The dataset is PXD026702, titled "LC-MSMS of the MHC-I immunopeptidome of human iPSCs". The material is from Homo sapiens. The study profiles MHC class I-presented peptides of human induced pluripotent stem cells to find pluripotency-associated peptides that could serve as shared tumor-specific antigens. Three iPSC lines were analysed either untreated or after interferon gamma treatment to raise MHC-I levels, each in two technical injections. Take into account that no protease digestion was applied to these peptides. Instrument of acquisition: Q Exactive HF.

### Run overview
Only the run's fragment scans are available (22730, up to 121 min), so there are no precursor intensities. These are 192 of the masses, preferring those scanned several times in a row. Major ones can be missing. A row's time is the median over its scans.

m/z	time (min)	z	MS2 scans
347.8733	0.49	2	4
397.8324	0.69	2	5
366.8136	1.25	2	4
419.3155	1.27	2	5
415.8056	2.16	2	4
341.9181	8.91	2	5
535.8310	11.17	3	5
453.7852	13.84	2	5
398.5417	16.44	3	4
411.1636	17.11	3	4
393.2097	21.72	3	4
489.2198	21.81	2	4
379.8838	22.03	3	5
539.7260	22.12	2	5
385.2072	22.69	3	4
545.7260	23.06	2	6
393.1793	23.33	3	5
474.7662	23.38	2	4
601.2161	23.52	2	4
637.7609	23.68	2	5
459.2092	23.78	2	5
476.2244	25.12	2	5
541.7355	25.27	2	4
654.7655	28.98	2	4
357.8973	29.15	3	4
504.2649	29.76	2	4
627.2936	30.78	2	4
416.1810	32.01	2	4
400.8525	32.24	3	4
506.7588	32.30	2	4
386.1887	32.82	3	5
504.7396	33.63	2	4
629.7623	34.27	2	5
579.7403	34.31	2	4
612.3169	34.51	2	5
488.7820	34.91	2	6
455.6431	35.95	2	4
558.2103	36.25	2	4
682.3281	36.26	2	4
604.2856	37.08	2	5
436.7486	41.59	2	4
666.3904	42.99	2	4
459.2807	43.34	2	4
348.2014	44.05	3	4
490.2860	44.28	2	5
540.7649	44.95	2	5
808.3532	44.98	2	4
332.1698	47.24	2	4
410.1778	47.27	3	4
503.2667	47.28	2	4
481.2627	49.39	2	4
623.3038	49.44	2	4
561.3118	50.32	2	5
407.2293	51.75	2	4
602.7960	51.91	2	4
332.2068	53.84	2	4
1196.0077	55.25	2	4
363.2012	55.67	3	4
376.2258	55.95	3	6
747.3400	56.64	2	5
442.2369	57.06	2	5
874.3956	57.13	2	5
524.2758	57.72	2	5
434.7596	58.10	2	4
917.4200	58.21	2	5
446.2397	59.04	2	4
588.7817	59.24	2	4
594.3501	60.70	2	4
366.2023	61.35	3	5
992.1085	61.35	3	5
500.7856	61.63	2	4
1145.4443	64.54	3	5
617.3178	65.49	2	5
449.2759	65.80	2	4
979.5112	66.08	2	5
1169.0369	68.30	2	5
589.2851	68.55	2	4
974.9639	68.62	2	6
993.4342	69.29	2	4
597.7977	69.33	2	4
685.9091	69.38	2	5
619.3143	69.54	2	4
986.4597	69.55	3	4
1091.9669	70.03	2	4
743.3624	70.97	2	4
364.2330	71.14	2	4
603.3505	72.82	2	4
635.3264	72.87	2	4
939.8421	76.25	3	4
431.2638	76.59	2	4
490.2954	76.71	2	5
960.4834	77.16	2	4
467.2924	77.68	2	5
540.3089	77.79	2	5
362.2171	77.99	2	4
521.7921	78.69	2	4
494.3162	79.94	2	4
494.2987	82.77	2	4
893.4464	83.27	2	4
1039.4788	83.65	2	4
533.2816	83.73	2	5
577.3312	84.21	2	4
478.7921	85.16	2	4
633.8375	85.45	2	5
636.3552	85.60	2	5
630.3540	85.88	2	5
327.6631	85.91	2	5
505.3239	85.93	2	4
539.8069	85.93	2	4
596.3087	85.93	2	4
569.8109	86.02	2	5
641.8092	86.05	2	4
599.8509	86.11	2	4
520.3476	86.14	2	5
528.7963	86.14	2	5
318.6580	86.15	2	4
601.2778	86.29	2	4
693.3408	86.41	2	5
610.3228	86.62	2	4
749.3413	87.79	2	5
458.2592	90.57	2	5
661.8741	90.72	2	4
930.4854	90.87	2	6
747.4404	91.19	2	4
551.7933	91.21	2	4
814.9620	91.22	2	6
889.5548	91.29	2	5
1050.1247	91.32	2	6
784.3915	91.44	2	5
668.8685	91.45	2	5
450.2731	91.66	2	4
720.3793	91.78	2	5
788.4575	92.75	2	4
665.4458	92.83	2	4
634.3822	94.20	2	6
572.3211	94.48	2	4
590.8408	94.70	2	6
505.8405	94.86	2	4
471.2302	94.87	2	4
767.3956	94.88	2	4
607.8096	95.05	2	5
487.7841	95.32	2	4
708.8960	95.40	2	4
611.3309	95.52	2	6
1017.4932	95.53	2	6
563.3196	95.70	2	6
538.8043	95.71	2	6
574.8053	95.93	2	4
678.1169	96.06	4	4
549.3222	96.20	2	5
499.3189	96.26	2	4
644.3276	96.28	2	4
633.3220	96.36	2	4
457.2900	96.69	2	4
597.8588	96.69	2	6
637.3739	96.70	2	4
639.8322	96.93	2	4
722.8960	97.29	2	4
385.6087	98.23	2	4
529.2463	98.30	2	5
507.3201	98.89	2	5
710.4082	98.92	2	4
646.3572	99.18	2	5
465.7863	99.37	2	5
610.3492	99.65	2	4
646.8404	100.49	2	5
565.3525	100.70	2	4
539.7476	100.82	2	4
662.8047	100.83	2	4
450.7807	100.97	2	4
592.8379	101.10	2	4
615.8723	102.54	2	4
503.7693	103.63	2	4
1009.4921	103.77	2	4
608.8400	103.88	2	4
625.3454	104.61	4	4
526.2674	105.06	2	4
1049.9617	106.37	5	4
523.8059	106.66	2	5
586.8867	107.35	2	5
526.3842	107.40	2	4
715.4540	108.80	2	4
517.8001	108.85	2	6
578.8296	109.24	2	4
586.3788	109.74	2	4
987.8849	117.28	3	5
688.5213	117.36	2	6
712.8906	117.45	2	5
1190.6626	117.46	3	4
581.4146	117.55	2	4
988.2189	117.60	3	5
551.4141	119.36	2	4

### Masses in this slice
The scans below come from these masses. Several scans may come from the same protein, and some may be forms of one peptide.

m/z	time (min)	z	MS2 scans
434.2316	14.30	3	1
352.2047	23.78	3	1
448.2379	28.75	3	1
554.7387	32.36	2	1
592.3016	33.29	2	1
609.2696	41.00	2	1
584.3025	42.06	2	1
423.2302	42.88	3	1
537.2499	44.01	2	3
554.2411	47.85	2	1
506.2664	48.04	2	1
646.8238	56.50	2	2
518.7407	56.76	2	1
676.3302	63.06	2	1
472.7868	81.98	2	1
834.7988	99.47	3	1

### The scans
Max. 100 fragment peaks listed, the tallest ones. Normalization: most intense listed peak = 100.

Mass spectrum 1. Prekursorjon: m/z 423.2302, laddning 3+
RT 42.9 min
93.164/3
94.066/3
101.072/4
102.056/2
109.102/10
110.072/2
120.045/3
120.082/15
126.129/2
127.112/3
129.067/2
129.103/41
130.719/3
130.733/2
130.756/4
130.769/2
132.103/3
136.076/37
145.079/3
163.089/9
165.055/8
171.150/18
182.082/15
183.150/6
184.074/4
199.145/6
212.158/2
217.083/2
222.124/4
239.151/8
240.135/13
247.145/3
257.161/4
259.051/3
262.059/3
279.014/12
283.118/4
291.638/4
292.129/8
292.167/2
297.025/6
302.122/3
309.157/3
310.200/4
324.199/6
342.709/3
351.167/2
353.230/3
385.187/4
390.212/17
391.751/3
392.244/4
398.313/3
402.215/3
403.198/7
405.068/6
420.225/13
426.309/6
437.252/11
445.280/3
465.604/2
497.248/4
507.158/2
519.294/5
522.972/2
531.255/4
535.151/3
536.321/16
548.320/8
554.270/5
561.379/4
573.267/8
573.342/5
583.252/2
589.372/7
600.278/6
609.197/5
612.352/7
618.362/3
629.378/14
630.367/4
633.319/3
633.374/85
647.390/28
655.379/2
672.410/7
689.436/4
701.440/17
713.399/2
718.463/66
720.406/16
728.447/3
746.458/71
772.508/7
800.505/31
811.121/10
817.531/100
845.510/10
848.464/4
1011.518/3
Likeliest peptide: QKYQSPVRVY, probability 0.99
From: SEC14-like protein 1 (SEC14L1, Q92503)
Assigned peaks: 101.072 -> a1; 136.076 -> imm(Y); 182.082 -> y1; 239.151 -> b2-H2O; 240.135 -> b2-NH3; 257.161 -> b2; 309.157 -> b5-H2O^2; 353.230 -> int PVR; 402.215 -> b3-H2O; 403.198 -> b3-NH3; 420.225 -> b3; 437.252 -> y3; 519.294 -> y4-NH3; 531.255 -> b4-NH3; 536.321 -> y4; 633.374 -> y5; 720.406 -> y6; 848.464 -> y7

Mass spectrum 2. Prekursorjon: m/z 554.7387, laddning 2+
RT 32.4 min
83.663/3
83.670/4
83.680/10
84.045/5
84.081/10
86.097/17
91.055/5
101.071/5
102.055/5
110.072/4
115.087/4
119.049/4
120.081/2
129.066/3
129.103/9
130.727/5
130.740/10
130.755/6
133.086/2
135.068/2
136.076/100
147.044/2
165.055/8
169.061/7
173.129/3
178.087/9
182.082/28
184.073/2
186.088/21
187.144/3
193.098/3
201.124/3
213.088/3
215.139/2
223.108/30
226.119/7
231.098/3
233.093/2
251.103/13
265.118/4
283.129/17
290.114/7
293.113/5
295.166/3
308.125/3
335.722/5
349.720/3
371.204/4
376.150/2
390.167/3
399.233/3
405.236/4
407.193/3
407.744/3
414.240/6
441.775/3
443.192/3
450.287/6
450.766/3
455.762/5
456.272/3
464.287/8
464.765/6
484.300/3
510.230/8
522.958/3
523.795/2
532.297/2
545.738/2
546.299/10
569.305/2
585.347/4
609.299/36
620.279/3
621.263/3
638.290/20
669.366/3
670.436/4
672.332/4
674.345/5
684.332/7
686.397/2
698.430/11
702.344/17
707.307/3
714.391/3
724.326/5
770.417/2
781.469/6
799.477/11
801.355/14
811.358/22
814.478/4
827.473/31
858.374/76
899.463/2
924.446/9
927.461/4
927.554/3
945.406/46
Likeliest peptide: YSGYQRDGY, probability 0.99
From: Caprin-1 (CAPRIN1, Q14444)
Assigned peaks: 84.045 -> imm(Q-NH3); 101.071 -> imm(Q); 136.076 -> imm(Y); 182.082 -> y1; 223.108 -> a2; 233.093 -> b2-H2O; 251.103 -> b2; 290.114 -> b3-H2O; 308.125 -> b3; 510.230 -> y4; 545.738 -> p-H2O^2; 620.279 -> y5-H2O; 621.263 -> y5-NH3; 638.290 -> y5; 801.355 -> y6; 858.374 -> y7; 945.406 -> y8

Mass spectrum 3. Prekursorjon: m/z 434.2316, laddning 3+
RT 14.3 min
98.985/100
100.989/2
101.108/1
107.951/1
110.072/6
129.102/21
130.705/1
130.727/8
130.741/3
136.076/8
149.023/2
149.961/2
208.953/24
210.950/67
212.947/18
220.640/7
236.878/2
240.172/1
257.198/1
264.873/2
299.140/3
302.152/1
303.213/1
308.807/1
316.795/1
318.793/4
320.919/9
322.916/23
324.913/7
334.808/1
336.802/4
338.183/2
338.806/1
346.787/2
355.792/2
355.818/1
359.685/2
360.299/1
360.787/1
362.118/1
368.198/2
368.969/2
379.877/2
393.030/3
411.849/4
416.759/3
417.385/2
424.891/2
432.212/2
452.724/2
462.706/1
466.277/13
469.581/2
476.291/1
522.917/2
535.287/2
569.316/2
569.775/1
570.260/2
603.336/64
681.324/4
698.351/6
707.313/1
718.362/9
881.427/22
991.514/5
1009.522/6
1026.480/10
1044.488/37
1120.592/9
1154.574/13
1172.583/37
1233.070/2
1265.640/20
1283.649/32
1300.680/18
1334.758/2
Likeliest peptide: KKYYDHKRY, probability 0.99
From: Ribosome quality control complex subunit NEMF (NEMF, O60524)
Assigned peaks: 101.108 -> a1; 110.072 -> imm(H); 129.102 -> b2^2; 136.076 -> imm(Y); 240.172 -> b2-NH3; 257.198 -> b2; 338.183 -> y2; 359.685 -> y5^2; 432.212 -> y6-H2O^2; 466.277 -> y3; 570.260 -> int KYYD; 603.336 -> y4; 681.324 -> b5-NH3; 698.351 -> b5; 718.362 -> y5; 881.427 -> y6; 1026.480 -> y7-H2O; 1044.488 -> y7; 1154.574 -> y8-H2O; 1172.583 -> y8; 1300.680 -> p

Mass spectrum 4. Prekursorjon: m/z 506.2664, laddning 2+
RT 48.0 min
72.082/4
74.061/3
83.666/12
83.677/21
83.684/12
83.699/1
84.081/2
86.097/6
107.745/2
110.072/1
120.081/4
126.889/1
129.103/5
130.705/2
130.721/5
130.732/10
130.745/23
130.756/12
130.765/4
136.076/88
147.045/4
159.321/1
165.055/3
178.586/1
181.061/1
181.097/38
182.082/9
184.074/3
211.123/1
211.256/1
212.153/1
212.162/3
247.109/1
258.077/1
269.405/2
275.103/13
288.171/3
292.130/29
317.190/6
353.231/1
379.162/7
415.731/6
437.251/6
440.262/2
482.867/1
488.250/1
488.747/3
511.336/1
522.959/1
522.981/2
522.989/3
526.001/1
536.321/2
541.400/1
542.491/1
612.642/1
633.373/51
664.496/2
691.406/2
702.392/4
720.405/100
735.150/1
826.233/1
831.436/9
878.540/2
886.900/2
Against scan 1, this peptide measures about 256.15 Da lighter. The peaks in common include that scan's y1, y3, y4, y5 and y6.
Likeliest peptide: YQSPVRVY, probability 0.98
From: SEC14-like protein 1 (SEC14L1, Q92503) (or a close relative)
Assigned peaks: 72.082 -> imm(V); 136.076 -> imm(Y); 182.082 -> y1; 275.103 -> b2-NH3; 292.130 -> b2; 317.190 -> y5^2; 353.231 -> int PVR; 379.162 -> b3; 415.731 -> b7^2; 437.251 -> y3; 440.262 -> int SPVR; 536.321 -> y4; 633.373 -> y5; 702.392 -> y6-H2O; 720.405 -> y6; 831.436 -> y7-NH3

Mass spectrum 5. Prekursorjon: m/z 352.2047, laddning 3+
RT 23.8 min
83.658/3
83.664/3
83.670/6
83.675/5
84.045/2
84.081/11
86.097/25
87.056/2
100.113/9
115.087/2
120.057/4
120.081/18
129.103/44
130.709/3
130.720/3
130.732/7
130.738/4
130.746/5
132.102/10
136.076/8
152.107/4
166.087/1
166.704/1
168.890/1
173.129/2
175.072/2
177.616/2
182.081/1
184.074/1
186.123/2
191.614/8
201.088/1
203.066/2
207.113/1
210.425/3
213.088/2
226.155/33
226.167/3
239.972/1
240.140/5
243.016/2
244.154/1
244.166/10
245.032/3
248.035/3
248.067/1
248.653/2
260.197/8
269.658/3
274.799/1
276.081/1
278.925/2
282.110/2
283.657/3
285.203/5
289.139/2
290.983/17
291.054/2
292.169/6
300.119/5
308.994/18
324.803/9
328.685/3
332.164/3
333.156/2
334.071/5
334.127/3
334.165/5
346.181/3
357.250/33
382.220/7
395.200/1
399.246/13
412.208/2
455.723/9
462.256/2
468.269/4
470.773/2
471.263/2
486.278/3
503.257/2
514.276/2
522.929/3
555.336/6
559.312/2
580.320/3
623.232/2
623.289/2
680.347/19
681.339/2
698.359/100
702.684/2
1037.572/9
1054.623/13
Likeliest peptide: RKNPSDPKL, probability 0.99
From: Delta(14)-sterol reductase LBR (LBR, Q14739)
Assigned peaks: 84.081 -> imm(K-NH3); 86.097 -> imm(L/I); 87.056 -> imm(N); 132.102 -> y1; 175.072 -> int SD-CO; 191.614 -> b3-NH3^2; 203.066 -> int SD; 213.088 -> int DP; 226.155 -> int PK; 240.140 -> b4-NH3^2; 248.653 -> b4^2; 260.197 -> y2; 282.110 -> int PSD-H2O; 283.657 -> b5-NH3^2; 285.203 -> b2; 292.169 -> b5^2; 300.119 -> int PSD; 328.685 -> y6^2; 357.250 -> y3; 382.220 -> b3-NH3; 399.246 -> b3; 462.256 -> b8^2; 559.312 -> y5; 680.347 -> b6-H2O; 698.359 -> b6

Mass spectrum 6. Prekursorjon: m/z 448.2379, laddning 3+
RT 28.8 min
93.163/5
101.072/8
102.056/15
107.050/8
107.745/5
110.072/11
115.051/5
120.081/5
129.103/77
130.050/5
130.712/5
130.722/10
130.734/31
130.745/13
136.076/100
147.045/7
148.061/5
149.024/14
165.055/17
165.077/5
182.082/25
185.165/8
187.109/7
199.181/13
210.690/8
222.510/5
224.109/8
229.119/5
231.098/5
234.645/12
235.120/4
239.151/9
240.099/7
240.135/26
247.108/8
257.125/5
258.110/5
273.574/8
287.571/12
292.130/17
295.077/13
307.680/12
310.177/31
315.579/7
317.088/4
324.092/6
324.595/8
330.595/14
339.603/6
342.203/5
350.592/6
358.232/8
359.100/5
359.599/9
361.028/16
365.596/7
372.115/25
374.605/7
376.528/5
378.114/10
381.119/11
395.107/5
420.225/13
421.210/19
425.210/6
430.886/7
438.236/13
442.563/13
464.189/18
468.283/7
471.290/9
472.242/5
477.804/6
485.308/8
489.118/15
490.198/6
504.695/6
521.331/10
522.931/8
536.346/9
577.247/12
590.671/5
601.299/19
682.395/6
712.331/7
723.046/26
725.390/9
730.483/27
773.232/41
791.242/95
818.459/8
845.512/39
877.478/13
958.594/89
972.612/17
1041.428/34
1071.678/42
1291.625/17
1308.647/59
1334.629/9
Likeliest peptide: KKLDEQYQKY, probability 0.99
From: Prefoldin subunit 3 (VBP1, P61758)
Assigned peaks: 101.072 -> imm(Q); 102.056 -> imm(E); 129.103 -> b2^2; 136.076 -> imm(Y); 182.082 -> y1; 234.645 -> b4-NH3^2; 307.680 -> b5^2; 310.177 -> y2; 420.225 -> y3-H2O; 421.210 -> y3-NH3; 438.236 -> y3; 442.563 -> p-NH3^3; 468.283 -> b4-NH3; 485.308 -> b4; 601.299 -> y4; 712.331 -> y5-NH3; 725.390 -> b6-NH3

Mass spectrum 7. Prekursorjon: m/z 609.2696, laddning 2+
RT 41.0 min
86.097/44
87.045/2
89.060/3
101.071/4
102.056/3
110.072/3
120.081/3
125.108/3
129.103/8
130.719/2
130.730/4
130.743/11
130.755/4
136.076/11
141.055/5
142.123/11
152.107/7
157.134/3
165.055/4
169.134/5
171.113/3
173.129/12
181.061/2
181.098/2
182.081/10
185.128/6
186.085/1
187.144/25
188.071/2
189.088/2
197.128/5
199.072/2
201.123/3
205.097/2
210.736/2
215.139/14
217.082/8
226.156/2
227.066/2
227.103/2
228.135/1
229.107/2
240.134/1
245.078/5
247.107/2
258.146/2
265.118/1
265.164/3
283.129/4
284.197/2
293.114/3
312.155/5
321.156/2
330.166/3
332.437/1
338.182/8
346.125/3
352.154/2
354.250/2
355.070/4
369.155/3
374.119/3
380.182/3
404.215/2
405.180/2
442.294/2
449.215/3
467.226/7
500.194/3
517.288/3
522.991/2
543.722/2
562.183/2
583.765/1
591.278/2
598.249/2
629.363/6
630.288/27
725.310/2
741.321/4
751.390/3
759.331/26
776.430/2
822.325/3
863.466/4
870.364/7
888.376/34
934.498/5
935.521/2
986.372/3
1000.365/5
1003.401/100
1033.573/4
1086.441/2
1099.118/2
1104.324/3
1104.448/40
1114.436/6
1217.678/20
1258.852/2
Likeliest peptide: LTDEEYERY, probability 0.99
From: PDZ domain-containing protein 4 (PDZD4, Q76G19)
Assigned peaks: 86.097 -> imm(L/I); 102.056 -> imm(E); 136.076 -> imm(Y); 182.081 -> y1; 187.144 -> a2; 189.088 -> int TD-CO; 197.128 -> b2-H2O; 199.072 -> int TD-H2O; 215.139 -> b2; 217.082 -> int TD; 227.066 -> int DE-H2O; 245.078 -> int DE; 265.118 -> int EY-CO; 293.114 -> int EY; 312.155 -> b3-H2O; 321.156 -> y2-NH3; 330.166 -> b3; 338.182 -> y2; 346.125 -> int TDE; 374.119 -> int DEE; 449.215 -> y3-H2O; 467.226 -> y3; 543.722 -> y8-H2O^2; 630.288 -> y4; 741.321 -> y5-H2O; 759.331 -> y5; 870.364 -> y6-H2O; 888.376 -> y6; 986.372 -> y7-NH3; 1003.401 -> y7; 1086.441 -> y8-H2O; 1104.448 -> y8

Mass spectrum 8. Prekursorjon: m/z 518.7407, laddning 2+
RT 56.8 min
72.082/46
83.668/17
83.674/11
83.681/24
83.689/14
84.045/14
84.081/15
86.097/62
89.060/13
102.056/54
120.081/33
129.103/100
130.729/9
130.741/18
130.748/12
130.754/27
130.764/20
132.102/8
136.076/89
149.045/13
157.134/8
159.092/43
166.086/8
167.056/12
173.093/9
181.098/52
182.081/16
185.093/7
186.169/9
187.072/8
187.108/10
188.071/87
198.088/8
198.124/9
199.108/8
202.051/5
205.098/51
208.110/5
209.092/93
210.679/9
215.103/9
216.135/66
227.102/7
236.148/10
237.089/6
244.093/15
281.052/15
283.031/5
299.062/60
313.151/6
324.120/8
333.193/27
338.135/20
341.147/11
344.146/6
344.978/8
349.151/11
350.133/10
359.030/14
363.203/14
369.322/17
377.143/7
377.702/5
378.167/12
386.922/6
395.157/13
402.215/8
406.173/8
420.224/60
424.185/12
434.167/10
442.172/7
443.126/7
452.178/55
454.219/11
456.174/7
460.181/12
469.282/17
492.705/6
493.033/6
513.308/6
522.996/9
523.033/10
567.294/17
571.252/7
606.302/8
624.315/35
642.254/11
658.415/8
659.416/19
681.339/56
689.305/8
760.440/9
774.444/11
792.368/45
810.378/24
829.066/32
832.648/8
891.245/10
Likeliest peptide: EPEGGFSKW, probability 0.99
From: Liprin-beta-2 (PPFIBP2, Q8ND30)
Assigned peaks: 84.045 -> imm(E-H2O); 84.081 -> imm(K-NH3); 102.056 -> a1; 120.081 -> imm(F); 159.092 -> imm(W); 199.108 -> a2; 205.098 -> y1; 209.092 -> b2-H2O; 227.102 -> b2; 244.093 -> int EGG; 333.193 -> y2; 338.135 -> b3-H2O; 341.147 -> int PEGG; 349.151 -> int GGFS; 363.203 -> int FSK; 395.157 -> b4-H2O; 402.215 -> y3-H2O; 420.224 -> y3; 452.178 -> b5-H2O; 454.219 -> y8^2; 567.294 -> y4; 606.302 -> y5-H2O; 624.315 -> y5; 681.339 -> y6; 792.368 -> y7-H2O; 810.378 -> y7

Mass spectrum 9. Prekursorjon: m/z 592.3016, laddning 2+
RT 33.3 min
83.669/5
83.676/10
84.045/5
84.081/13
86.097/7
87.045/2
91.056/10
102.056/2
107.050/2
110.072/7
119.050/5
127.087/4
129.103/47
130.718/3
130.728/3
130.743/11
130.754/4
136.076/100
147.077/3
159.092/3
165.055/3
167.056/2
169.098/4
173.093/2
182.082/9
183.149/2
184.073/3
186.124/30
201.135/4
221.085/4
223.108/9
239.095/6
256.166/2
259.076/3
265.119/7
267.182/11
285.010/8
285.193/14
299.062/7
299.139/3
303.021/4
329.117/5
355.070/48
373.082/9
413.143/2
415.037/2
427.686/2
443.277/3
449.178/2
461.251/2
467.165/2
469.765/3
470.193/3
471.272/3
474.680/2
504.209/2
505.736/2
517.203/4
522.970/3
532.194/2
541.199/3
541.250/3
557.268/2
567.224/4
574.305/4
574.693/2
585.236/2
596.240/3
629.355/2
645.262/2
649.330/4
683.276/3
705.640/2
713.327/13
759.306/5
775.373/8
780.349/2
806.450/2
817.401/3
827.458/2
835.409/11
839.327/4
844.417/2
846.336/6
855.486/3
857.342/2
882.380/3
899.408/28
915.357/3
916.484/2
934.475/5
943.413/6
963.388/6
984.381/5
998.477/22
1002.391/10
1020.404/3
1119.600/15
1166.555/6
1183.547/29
Likeliest peptide: GKVWKQQM(+15.99)Y, probability 0.99
From: RNA-binding motif, single-stranded-interacting protein 1 (RBMS1, P29558)
Assigned peaks: 84.045 -> imm(Q-NH3); 84.081 -> imm(K-NH3); 136.076 -> imm(Y); 159.092 -> imm(W); 169.098 -> b2-NH3; 182.082 -> y1; 186.124 -> b2; 265.119 -> y2-CH4SO; 267.182 -> b3-H2O; 285.193 -> b3; 329.117 -> y2; 443.277 -> a4; 471.272 -> b4; 567.224 -> y4-H2O; 585.236 -> y4; 649.330 -> y5-CH4SO; 713.327 -> y5; 835.409 -> y6-CH4SO; 855.486 -> b7; 882.380 -> y6-NH3; 899.408 -> y6; 934.475 -> y7-CH4SO; 998.477 -> y7

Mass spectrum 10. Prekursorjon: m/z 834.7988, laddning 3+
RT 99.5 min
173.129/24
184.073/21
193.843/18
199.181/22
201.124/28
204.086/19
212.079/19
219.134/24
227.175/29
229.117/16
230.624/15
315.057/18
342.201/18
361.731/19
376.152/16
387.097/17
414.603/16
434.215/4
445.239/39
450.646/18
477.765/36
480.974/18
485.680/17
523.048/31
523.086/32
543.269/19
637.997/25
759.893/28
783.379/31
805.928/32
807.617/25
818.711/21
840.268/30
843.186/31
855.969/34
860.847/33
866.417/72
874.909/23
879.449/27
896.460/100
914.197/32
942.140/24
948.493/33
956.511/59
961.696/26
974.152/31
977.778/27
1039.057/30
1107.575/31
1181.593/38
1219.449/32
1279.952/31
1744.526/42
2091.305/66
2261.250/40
Likeliest peptide: unassigned

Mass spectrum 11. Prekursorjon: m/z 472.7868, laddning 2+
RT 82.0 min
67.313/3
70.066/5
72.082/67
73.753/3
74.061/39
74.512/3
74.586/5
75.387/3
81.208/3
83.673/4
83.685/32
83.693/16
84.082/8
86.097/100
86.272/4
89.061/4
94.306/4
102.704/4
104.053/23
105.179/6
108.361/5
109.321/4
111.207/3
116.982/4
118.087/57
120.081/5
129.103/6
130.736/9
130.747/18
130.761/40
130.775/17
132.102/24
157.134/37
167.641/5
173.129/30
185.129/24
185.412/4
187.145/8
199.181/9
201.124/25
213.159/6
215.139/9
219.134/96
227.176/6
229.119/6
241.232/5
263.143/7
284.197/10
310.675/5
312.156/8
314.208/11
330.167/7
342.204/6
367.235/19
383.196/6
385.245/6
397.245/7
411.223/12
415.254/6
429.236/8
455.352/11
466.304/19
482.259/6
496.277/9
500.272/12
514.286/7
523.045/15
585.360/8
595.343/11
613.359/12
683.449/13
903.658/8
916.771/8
Likeliest peptide: LSLDALLTV, probability 0.95
From: Golgi-specific brefeldin A-resistance guanine nucleotide exchange factor 1 (GBF1, Q92538)
Assigned peaks: 72.082 -> imm(V); 74.061 -> imm(T); 86.097 -> imm(L/I); 118.087 -> y1; 157.134 -> int AL-CO; 173.129 -> a2; 185.129 -> int AL; 187.145 -> int LT-CO; 199.181 -> int LL-CO; 201.124 -> b2; 215.139 -> int LT; 219.134 -> y2; 227.176 -> int LL; 229.119 -> int LD; 314.208 -> b3; 411.223 -> b4-H2O; 429.236 -> b4; 482.259 -> b5-H2O; 500.272 -> b5; 585.360 -> a6; 595.343 -> b6-H2O; 613.359 -> b6

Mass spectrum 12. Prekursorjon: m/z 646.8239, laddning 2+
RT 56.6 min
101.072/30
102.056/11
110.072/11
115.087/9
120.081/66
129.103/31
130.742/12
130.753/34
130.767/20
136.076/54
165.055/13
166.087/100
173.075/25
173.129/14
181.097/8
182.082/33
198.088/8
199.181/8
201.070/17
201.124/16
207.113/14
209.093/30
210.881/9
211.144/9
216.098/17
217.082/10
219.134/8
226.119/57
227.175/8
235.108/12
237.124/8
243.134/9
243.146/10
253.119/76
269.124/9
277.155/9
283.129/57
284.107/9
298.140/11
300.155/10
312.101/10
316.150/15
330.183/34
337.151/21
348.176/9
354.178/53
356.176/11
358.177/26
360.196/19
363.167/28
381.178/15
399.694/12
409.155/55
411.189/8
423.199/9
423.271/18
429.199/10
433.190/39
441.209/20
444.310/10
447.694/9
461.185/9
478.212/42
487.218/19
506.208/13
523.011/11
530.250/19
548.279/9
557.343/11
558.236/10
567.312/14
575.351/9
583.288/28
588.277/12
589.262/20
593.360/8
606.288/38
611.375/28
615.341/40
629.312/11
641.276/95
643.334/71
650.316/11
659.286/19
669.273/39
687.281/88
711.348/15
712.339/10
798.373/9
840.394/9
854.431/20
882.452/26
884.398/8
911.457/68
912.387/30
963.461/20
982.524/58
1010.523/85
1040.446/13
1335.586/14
Likeliest peptide: RNMQLPNGVTY, probability 0.95
From: Mediator of RNA polymerase II transcription subunit 30 (MED30, Q96HR3)
Assigned peaks: 101.072 -> imm(Q); 136.076 -> imm(Y); 182.082 -> y1; 283.129 -> y2; 530.250 -> b4; 615.341 -> a5; 643.334 -> b5; 650.316 -> y6; 854.431 -> b7; 911.457 -> b8; 982.524 -> a9; 1010.523 -> b9

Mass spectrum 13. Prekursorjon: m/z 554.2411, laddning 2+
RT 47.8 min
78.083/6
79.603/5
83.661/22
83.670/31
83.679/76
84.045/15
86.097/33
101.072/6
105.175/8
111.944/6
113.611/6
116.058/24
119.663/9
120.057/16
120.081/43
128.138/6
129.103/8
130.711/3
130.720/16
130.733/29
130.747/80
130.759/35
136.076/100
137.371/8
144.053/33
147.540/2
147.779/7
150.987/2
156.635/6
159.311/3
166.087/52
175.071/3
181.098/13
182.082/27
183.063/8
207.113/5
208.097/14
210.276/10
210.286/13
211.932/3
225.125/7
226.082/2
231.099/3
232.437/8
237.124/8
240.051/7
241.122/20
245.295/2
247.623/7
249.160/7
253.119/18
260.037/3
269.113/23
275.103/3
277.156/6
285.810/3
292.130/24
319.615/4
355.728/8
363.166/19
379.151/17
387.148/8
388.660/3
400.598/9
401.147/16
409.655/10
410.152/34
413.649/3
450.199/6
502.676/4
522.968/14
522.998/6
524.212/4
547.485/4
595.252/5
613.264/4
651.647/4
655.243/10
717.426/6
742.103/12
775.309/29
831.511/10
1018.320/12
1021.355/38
Likeliest peptide: YQASYNQSF, probability 0.99
From: Caprin-1 (CAPRIN1, Q14444)
Assigned peaks: 84.045 -> imm(Q-NH3); 101.072 -> imm(Q); 120.081 -> imm(F); 136.076 -> imm(Y); 166.087 -> y1; 253.119 -> y2; 275.103 -> b2-NH3; 292.130 -> b2; 363.166 -> b3; 450.199 -> b4; 595.252 -> b5-H2O; 613.264 -> b5

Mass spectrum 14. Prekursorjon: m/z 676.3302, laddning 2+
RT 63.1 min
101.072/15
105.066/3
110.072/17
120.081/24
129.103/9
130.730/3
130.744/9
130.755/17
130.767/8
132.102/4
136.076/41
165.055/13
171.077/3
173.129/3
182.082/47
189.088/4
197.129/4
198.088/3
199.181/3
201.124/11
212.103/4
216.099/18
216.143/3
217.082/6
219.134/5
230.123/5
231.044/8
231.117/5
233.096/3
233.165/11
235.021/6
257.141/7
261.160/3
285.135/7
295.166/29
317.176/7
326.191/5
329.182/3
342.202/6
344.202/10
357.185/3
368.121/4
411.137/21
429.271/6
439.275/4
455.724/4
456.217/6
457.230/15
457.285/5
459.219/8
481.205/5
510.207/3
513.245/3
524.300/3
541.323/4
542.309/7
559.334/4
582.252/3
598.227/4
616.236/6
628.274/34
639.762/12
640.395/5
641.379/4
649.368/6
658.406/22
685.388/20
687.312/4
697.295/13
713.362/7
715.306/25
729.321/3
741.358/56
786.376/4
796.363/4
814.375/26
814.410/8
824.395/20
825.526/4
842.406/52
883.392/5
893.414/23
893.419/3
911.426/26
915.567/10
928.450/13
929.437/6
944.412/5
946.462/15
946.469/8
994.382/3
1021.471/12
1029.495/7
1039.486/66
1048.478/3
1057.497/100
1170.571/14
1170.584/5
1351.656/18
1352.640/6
Likeliest peptide: FIDHDITSQLY, probability 0.99
From: TBC1 domain family member 31 (TBC1D31, Q96DN5)
Assigned peaks: 101.072 -> imm(Q); 110.072 -> imm(H); 120.081 -> imm(F); 136.076 -> imm(Y); 171.077 -> int TS-H2O; 182.082 -> y1; 189.088 -> int TS; 198.088 -> int SQ-H2O; 216.099 -> int SQ; 233.165 -> a2; 261.160 -> b2; 295.166 -> y2; 329.182 -> int SQL; 368.121 -> int DHD; 456.217 -> b8-H2O^2; 481.205 -> int IDHD; 513.245 -> b4; 628.274 -> b5; 713.362 -> a6; 741.358 -> b6; 814.410 -> a7; 824.395 -> b7-H2O; 842.406 -> b7; 911.426 -> b8-H2O; 929.437 -> b8; 1029.495 -> a9; 1039.486 -> b9-H2O; 1057.497 -> b9; 1170.584 -> b10; 1351.656 -> p

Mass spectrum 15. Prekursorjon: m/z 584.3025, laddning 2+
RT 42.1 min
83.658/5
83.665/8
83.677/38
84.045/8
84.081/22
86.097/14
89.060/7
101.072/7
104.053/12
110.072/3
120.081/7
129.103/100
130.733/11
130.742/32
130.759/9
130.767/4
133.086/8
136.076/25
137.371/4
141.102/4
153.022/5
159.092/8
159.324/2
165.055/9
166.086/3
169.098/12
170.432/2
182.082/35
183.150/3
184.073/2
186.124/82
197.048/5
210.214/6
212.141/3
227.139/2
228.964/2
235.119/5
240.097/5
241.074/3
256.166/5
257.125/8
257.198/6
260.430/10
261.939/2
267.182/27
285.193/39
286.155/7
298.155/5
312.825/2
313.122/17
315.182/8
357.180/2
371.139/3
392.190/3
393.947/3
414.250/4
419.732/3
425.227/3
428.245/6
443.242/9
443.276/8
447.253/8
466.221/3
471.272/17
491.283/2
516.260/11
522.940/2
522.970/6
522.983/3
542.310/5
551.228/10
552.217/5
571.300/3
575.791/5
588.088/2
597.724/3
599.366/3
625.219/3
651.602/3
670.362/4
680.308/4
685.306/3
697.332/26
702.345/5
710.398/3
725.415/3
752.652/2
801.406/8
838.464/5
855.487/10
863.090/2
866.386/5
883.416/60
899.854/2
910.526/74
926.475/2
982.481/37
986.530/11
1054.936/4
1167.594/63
Against scan 9, the neutral mass is about 16.00 Da lighter. Shared peaks include scan 9's b2, b3, b4, b7 and y1. Shifted by that mass: that scan's y2 to 313.122, y5 to 697.332, y6 to 883.416, y7 to 982.481.
Likeliest peptide: GKVWKQQMY, probability 0.99
From: RNA-binding motif, single-stranded-interacting protein 1 (RBMS1, P29558)
Assigned peaks: 84.045 -> imm(Q-NH3); 84.081 -> imm(K-NH3); 101.072 -> imm(Q); 104.053 -> imm(M); 136.076 -> imm(Y); 159.092 -> imm(W); 169.098 -> b2-NH3; 182.082 -> y1; 186.124 -> b2; 257.125 -> int QQ; 257.198 -> a3; 267.182 -> b3-H2O; 285.193 -> b3; 286.155 -> int VW; 313.122 -> y2; 315.182 -> int WK; 414.250 -> int KVW; 419.732 -> b7-NH3^2; 428.245 -> b7^2; 443.242 -> int WKQ; 443.276 -> a4; 471.272 -> b4; 516.260 -> int KQQM; 542.310 -> int VWKQ; 551.228 -> y4-H2O; 552.217 -> y4-NH3; 571.300 -> int WKQQ; 575.791 -> p-NH3^2; 599.366 -> b5; 680.308 -> y5-NH3; 697.332 -> y5; 710.398 -> b6-NH3; 838.464 -> b7-NH3; 855.487 -> b7; 866.386 -> y6-NH3; 883.416 -> y6; 982.481 -> y7; 986.530 -> b8; 1167.594 -> p

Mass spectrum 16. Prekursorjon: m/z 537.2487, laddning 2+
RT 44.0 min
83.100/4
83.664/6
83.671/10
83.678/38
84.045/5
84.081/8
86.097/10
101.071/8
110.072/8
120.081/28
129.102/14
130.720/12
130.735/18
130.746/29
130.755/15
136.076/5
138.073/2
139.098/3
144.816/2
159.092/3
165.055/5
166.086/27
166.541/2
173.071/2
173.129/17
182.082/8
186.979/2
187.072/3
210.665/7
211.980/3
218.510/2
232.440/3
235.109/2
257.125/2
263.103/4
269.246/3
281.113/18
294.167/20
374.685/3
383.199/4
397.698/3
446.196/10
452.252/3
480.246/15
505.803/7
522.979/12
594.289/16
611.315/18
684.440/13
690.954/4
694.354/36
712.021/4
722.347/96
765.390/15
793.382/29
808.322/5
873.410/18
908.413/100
Likeliest peptide: RHWGGQADF, probability 0.99
From: Integrator complex assembly factor BRAT1 (BRAT1, Q6PJG6)
Assigned peaks: 84.045 -> imm(Q-NH3); 101.071 -> imm(Q); 110.072 -> imm(H); 120.081 -> imm(F); 159.092 -> imm(W); 166.086 -> y1; 187.072 -> int AD; 257.125 -> int GQA; 263.103 -> y2-H2O; 281.113 -> y2; 294.167 -> b2; 446.196 -> b8-NH3^2; 452.252 -> a3; 480.246 -> b3; 594.289 -> b5; 694.354 -> a6; 722.347 -> b6; 765.390 -> a7; 793.382 -> b7; 908.413 -> b8

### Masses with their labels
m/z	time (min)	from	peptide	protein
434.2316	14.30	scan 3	KKYYDHKRY	NEMF
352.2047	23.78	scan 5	RKNPSDPKL	LBR
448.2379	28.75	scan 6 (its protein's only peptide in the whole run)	KKLDEQYQKY	VBP1 (rests on one peptide)
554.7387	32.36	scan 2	YSGYQRDGY	CAPRIN1
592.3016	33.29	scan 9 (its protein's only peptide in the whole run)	GKVWKQQM(+15.99)Y	RBMS1 (rests on one peptide)
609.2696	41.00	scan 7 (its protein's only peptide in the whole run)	LTDEEYERY	PDZD4 (rests on one peptide)
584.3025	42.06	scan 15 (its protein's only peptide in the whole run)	GKVWKQQMY	RBMS1 (rests on one peptide)
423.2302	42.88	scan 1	QKYQSPVRVY	SEC14L1
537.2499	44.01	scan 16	RHWGGQADF	BRAT1
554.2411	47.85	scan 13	YQASYNQSF	CAPRIN1
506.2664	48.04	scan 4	YQSPVRVY	SEC14L1 (or a close relative)
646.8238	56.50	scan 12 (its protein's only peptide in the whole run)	RNMQLPNGVTY	MED30 (rests on one peptide)
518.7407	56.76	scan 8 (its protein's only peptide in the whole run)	EPEGGFSKW	PPFIBP2 (rests on one peptide)
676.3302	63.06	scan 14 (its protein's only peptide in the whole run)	FIDHDITSQLY	TBC1D31 (rests on one peptide)
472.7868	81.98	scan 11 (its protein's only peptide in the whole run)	LSLDALLTV	GBF1 (rests on one peptide)
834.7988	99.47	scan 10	not assigned	-

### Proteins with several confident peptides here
- Scans 1 and 4: 2 peptides of SEC14-like protein 1 (SEC14L1, Q92503). These scans cover residues 3-12 of its 715 residues. 1 of the peptides could also come from a close relative.
- Scans 2 and 13: 2 peptides of Caprin-1 (CAPRIN1, Q14444). These scans cover residues 541-549 and 662-670 of its 709 residues.